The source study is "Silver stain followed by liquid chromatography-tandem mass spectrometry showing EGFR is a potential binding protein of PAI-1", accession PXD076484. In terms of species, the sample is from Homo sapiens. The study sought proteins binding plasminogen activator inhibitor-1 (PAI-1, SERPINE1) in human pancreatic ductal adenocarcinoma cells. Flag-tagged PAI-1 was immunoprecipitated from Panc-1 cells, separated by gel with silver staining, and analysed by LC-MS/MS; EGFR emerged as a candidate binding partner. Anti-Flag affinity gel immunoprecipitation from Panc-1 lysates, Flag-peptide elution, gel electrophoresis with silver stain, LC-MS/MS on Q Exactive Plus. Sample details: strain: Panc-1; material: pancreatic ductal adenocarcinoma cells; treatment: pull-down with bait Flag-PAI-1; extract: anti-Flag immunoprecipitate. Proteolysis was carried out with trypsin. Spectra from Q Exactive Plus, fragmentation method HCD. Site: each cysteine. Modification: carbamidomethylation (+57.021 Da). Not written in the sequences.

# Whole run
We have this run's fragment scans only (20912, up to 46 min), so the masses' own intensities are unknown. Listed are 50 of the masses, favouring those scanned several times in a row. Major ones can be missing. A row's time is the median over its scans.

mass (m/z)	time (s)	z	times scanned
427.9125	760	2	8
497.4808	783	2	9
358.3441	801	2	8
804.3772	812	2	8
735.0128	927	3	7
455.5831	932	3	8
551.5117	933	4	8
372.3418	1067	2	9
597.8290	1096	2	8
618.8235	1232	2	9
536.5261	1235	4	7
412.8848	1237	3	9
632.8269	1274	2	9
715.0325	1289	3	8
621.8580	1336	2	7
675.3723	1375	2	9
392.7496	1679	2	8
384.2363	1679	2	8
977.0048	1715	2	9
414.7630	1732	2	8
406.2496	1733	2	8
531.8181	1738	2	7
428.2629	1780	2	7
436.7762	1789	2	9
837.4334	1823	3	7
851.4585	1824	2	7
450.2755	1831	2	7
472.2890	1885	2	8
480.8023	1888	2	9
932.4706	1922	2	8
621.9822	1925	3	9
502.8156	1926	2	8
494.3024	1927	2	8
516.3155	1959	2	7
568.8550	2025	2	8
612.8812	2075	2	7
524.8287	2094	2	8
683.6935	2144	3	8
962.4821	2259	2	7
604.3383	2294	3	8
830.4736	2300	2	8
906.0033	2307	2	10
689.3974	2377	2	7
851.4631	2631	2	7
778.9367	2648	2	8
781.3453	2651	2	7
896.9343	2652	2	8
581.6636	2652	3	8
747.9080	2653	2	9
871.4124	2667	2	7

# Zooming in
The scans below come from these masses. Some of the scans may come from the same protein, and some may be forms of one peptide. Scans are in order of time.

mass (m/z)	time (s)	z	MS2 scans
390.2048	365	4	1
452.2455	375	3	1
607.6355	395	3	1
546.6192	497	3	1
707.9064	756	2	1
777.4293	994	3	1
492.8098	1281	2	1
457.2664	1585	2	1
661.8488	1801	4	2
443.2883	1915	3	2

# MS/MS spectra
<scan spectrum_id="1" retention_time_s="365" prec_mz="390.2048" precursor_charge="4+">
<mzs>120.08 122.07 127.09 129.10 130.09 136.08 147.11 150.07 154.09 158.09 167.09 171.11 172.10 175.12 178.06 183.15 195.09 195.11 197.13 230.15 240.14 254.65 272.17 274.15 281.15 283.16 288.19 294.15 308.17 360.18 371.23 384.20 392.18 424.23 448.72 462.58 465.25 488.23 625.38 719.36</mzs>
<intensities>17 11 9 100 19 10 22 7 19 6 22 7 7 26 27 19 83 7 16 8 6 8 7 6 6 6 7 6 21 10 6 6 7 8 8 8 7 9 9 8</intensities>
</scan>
Call: GHIKEPLGTHGHM[+15.9949]K (0.99)
Identified fragments:
147.11,y1
294.15,y2
488.23,y4
392.18,y7 2+
448.72,y8 2+
195.09,b2
308.17,b3
283.16,b5 2+
129.10,y1-H2O
130.09,y1-NH3
230.15,y2-CH4SO
424.23,y4-CH4SO
719.36,y7-CH4SO
360.18,y7-CH4SO 2+
274.15,b5-H2O 2+
167.09,a2
371.23,IKE internal

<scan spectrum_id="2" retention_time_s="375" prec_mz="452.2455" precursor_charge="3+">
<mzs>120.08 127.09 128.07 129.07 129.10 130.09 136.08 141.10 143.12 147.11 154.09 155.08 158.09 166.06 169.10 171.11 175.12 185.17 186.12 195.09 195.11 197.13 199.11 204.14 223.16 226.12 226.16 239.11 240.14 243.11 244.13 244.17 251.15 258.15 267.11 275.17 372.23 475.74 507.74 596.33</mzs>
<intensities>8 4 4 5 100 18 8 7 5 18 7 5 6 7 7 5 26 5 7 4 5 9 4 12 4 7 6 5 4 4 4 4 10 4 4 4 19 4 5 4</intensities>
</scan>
Call: VKIHEATGM[+15.9949]PAGK (0.90)
Identified fragments:
147.11,y1
204.14,y2
275.17,y3
372.23,y4
507.74,y10 2+
129.10,y1-H2O
130.09,y1-NH3
186.12,y2-H2O
258.15,y3-NH3
475.74,y10-CH4SO 2+
226.12,PAG internal

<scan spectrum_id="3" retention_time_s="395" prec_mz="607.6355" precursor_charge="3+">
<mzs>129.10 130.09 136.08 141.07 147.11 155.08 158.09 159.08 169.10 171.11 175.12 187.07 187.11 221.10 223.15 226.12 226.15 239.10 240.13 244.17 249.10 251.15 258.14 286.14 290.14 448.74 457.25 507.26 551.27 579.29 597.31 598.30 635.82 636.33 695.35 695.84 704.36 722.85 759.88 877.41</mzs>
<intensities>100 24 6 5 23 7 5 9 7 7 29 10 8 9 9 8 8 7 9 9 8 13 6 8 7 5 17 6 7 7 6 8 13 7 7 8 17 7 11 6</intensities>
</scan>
Call: ADVQHLEDDRHKTEK (0.99)
Identified fragments:
147.11,y1
457.25,y7 2+
579.29,y9 2+
635.82,y10 2+
704.36,y11 2+
187.07,b2
286.14,b3
551.27,b5
722.85,b12 2+
129.10,y1-H2O
130.09,y1-NH3
695.35,y11-H2O 2+
695.84,y11-NH3 2+
759.88,y12-NH3 2+
159.08,a2
258.14,a3

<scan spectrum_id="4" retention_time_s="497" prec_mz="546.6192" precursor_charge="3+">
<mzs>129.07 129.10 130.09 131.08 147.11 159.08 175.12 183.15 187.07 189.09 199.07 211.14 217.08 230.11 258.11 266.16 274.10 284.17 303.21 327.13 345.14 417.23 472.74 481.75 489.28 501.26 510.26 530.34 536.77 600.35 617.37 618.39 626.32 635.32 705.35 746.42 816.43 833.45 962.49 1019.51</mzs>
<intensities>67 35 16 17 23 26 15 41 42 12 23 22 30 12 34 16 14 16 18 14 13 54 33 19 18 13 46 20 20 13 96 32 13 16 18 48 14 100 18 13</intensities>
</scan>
Call: ASPLFSQHTAADKHK (0.90)
Identified fragments:
147.11,y1
284.17,y2
635.32,y11 2+
159.08,b2
129.10,y1-H2O
130.09,y1-NH3
266.16,y2-H2O
510.26,y4-NH3
626.32,y11-H2O 2+
131.08,a2

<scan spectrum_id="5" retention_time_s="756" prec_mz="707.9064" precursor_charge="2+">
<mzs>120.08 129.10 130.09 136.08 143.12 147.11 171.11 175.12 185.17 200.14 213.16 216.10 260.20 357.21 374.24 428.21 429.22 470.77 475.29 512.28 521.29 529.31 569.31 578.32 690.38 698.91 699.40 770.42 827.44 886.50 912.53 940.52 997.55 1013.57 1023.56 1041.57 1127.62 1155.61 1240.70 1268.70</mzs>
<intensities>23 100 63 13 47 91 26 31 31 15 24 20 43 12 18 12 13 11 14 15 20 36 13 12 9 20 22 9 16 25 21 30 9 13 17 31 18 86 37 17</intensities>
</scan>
Call: GLTTRPGSGLTNIK (0.99)
Identified fragments:
147.11,y1
260.20,y2
374.24,y3
475.29,y4
886.50,y9
171.11,b2
529.31,b5
770.42,b8
827.44,b9
940.52,b10
470.77,b10 2+
1041.57,b11
521.29,b11 2+
1155.61,b12
578.32,b12 2+
1268.70,b13
129.10,y1-H2O
130.09,y1-NH3
357.21,y3-NH3
512.28,b5-NH3
1023.56,b11-H2O
569.31,b12-H2O 2+
143.12,a2
912.53,a10
1013.57,a11
1127.62,a12
1240.70,a13
698.91,prec-H2O 2+
216.10,TN internal
699.40,prec-H2O 2+ 13C

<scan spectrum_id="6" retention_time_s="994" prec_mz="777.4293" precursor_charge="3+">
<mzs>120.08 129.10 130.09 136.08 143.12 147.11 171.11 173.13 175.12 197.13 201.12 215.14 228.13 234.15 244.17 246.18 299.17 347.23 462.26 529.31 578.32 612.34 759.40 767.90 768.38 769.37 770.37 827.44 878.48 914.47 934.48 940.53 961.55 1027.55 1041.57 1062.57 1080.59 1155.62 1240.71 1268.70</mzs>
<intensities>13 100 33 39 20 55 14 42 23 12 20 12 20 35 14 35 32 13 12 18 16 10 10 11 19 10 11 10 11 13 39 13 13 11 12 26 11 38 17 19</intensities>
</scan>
Compared with scan 5, the neutral mass is about 915.47 Da heavier. Recurring here: scan 5's b2, b5, b9, b10, b11, b12, b13 and y1.
Call: GLTTRPGSGLTNIKTEEISEVK (0.99)
Identified fragments:
147.11,y1
246.18,y2
462.26,y4
934.48,y8
1062.57,y9
1080.59,y20 2+
171.11,b2
529.31,b5
827.44,b9
940.53,b10
1041.57,b11
1155.62,b12
1268.70,b13
129.10,y1-H2O
130.09,y1-NH3
143.12,a2
244.17,a3
1240.71,a13
173.13,IS-CO internal
197.13,LT-H2O internal
201.12,IS internal
215.14,LT internal
228.13,NI internal

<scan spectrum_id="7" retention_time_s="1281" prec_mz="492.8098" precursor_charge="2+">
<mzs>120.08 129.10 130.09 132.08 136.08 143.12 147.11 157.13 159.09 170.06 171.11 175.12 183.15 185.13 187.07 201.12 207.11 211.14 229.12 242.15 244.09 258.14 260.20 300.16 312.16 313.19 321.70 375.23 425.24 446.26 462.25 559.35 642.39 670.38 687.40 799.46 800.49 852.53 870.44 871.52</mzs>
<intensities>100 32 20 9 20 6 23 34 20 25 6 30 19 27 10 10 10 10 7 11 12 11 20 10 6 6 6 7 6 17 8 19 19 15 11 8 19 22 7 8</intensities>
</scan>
Call: LALQLGELK (0.99)
Identified fragments:
147.11,y1
260.20,y2
446.26,y4
559.35,y5
687.40,y6
800.49,y7
871.52,y8
185.13,b2
129.10,y1-H2O
130.09,y1-NH3
670.38,y6-NH3
157.13,a2
300.16,LGE internal
313.19,ALQ internal

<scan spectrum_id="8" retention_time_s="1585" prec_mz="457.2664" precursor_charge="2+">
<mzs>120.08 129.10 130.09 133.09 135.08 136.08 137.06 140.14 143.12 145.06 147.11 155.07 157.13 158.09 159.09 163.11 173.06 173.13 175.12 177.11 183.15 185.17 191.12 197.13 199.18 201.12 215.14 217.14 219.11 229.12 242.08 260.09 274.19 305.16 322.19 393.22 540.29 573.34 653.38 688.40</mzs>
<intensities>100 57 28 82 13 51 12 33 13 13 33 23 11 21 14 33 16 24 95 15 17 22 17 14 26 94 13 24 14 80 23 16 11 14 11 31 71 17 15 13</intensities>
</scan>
Call: HLAAFINK (0.98)
Identified fragments:
147.11,y1
322.19,b3
393.22,b4
540.29,b5
653.38,b6
129.10,y1-H2O
130.09,y1-NH3
120.08,F immonium

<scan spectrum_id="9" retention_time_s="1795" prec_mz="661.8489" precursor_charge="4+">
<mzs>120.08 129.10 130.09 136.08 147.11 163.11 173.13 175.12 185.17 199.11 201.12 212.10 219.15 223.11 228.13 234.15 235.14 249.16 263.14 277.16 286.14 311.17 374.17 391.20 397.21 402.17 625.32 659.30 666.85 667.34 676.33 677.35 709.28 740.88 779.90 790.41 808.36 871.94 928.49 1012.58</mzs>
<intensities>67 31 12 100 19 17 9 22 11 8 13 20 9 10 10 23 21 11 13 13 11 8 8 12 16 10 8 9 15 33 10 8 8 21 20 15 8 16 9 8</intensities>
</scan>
Call: LGDLNYLIYVFPDRPKDEVYSK (0.99)
Identified fragments:
147.11,y1
234.15,y2
397.21,y3
199.11,y3 2+
625.32,y5
667.34,y11 2+
740.88,y12 2+
790.41,y13 2+
871.94,y14 2+
928.49,y15 2+
286.14,b3
676.33,b6
129.10,y1-H2O
130.09,y1-NH3
659.30,b6-NH3
228.13,LN internal
235.14,YV-CO internal
249.16,YL-CO internal
263.14,YV internal
277.16,YL internal
391.20,LNY internal
120.08,F immonium
136.08,Y immonium

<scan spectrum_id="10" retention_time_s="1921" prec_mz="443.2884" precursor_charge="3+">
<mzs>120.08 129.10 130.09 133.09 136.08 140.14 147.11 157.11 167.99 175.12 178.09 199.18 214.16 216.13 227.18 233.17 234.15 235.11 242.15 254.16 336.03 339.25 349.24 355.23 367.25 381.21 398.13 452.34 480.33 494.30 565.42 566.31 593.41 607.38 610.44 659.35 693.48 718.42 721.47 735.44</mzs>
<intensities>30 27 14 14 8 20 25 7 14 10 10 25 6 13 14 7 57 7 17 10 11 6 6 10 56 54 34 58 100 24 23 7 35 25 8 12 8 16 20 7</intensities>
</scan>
Call: RPLILQLIFSK (0.99)
Identified fragments:
147.11,y1
234.15,y2
381.21,y3
494.30,y4
607.38,y5
735.44,y6
254.16,b2
367.25,b3
480.33,b4
593.41,b5
721.47,b6
129.10,y1-H2O
130.09,y1-NH3
216.13,y2-H2O
718.42,y6-NH3
349.24,b3-H2O
175.12,b3-H2O 2+
339.25,a3
452.34,a4
565.42,a5
693.48,a6
199.18,LI-CO internal
214.16,LQ-CO internal
227.18,LI internal
235.11,FS internal
242.15,LQ internal
355.23,ILQ internal
120.08,F immonium

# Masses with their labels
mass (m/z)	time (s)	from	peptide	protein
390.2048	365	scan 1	GHIKEPLGTHGHM[+15.9949]K	TSR1
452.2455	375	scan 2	VKIHEATGM[+15.9949]PAGK	SF3A1
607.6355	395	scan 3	ADVQHLEDDRHKTEK	CEP55
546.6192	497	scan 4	ASPLFSQHTAADKHK	TSR1
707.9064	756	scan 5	GLTTRPGSGLTNIK	APP
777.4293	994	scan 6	GLTTRPGSGLTNIKTEEISEVK	APP
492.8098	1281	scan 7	LALQLGELK	COPB2
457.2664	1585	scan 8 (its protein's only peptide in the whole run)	HLAAFINK	INTS1 (rests on one peptide)
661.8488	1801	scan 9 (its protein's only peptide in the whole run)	LGDLNYLIYVFPDRPKDEVYSK	STAT5B (rests on one peptide)
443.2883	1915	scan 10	RPLILQLIFSK	DNM2

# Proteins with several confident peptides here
- Scans 1 and 4: 2 peptides of Pre-rRNA-processing protein TSR1 homolog (TSR1, Q2NL82). These scans cover residues 625-639 and 739-752 of its 804 residues.
- Scans 5 and 6: 2 peptides of Amyloid-beta precursor protein (APP, P05067). These scans cover residues 649-670 of its 770 residues.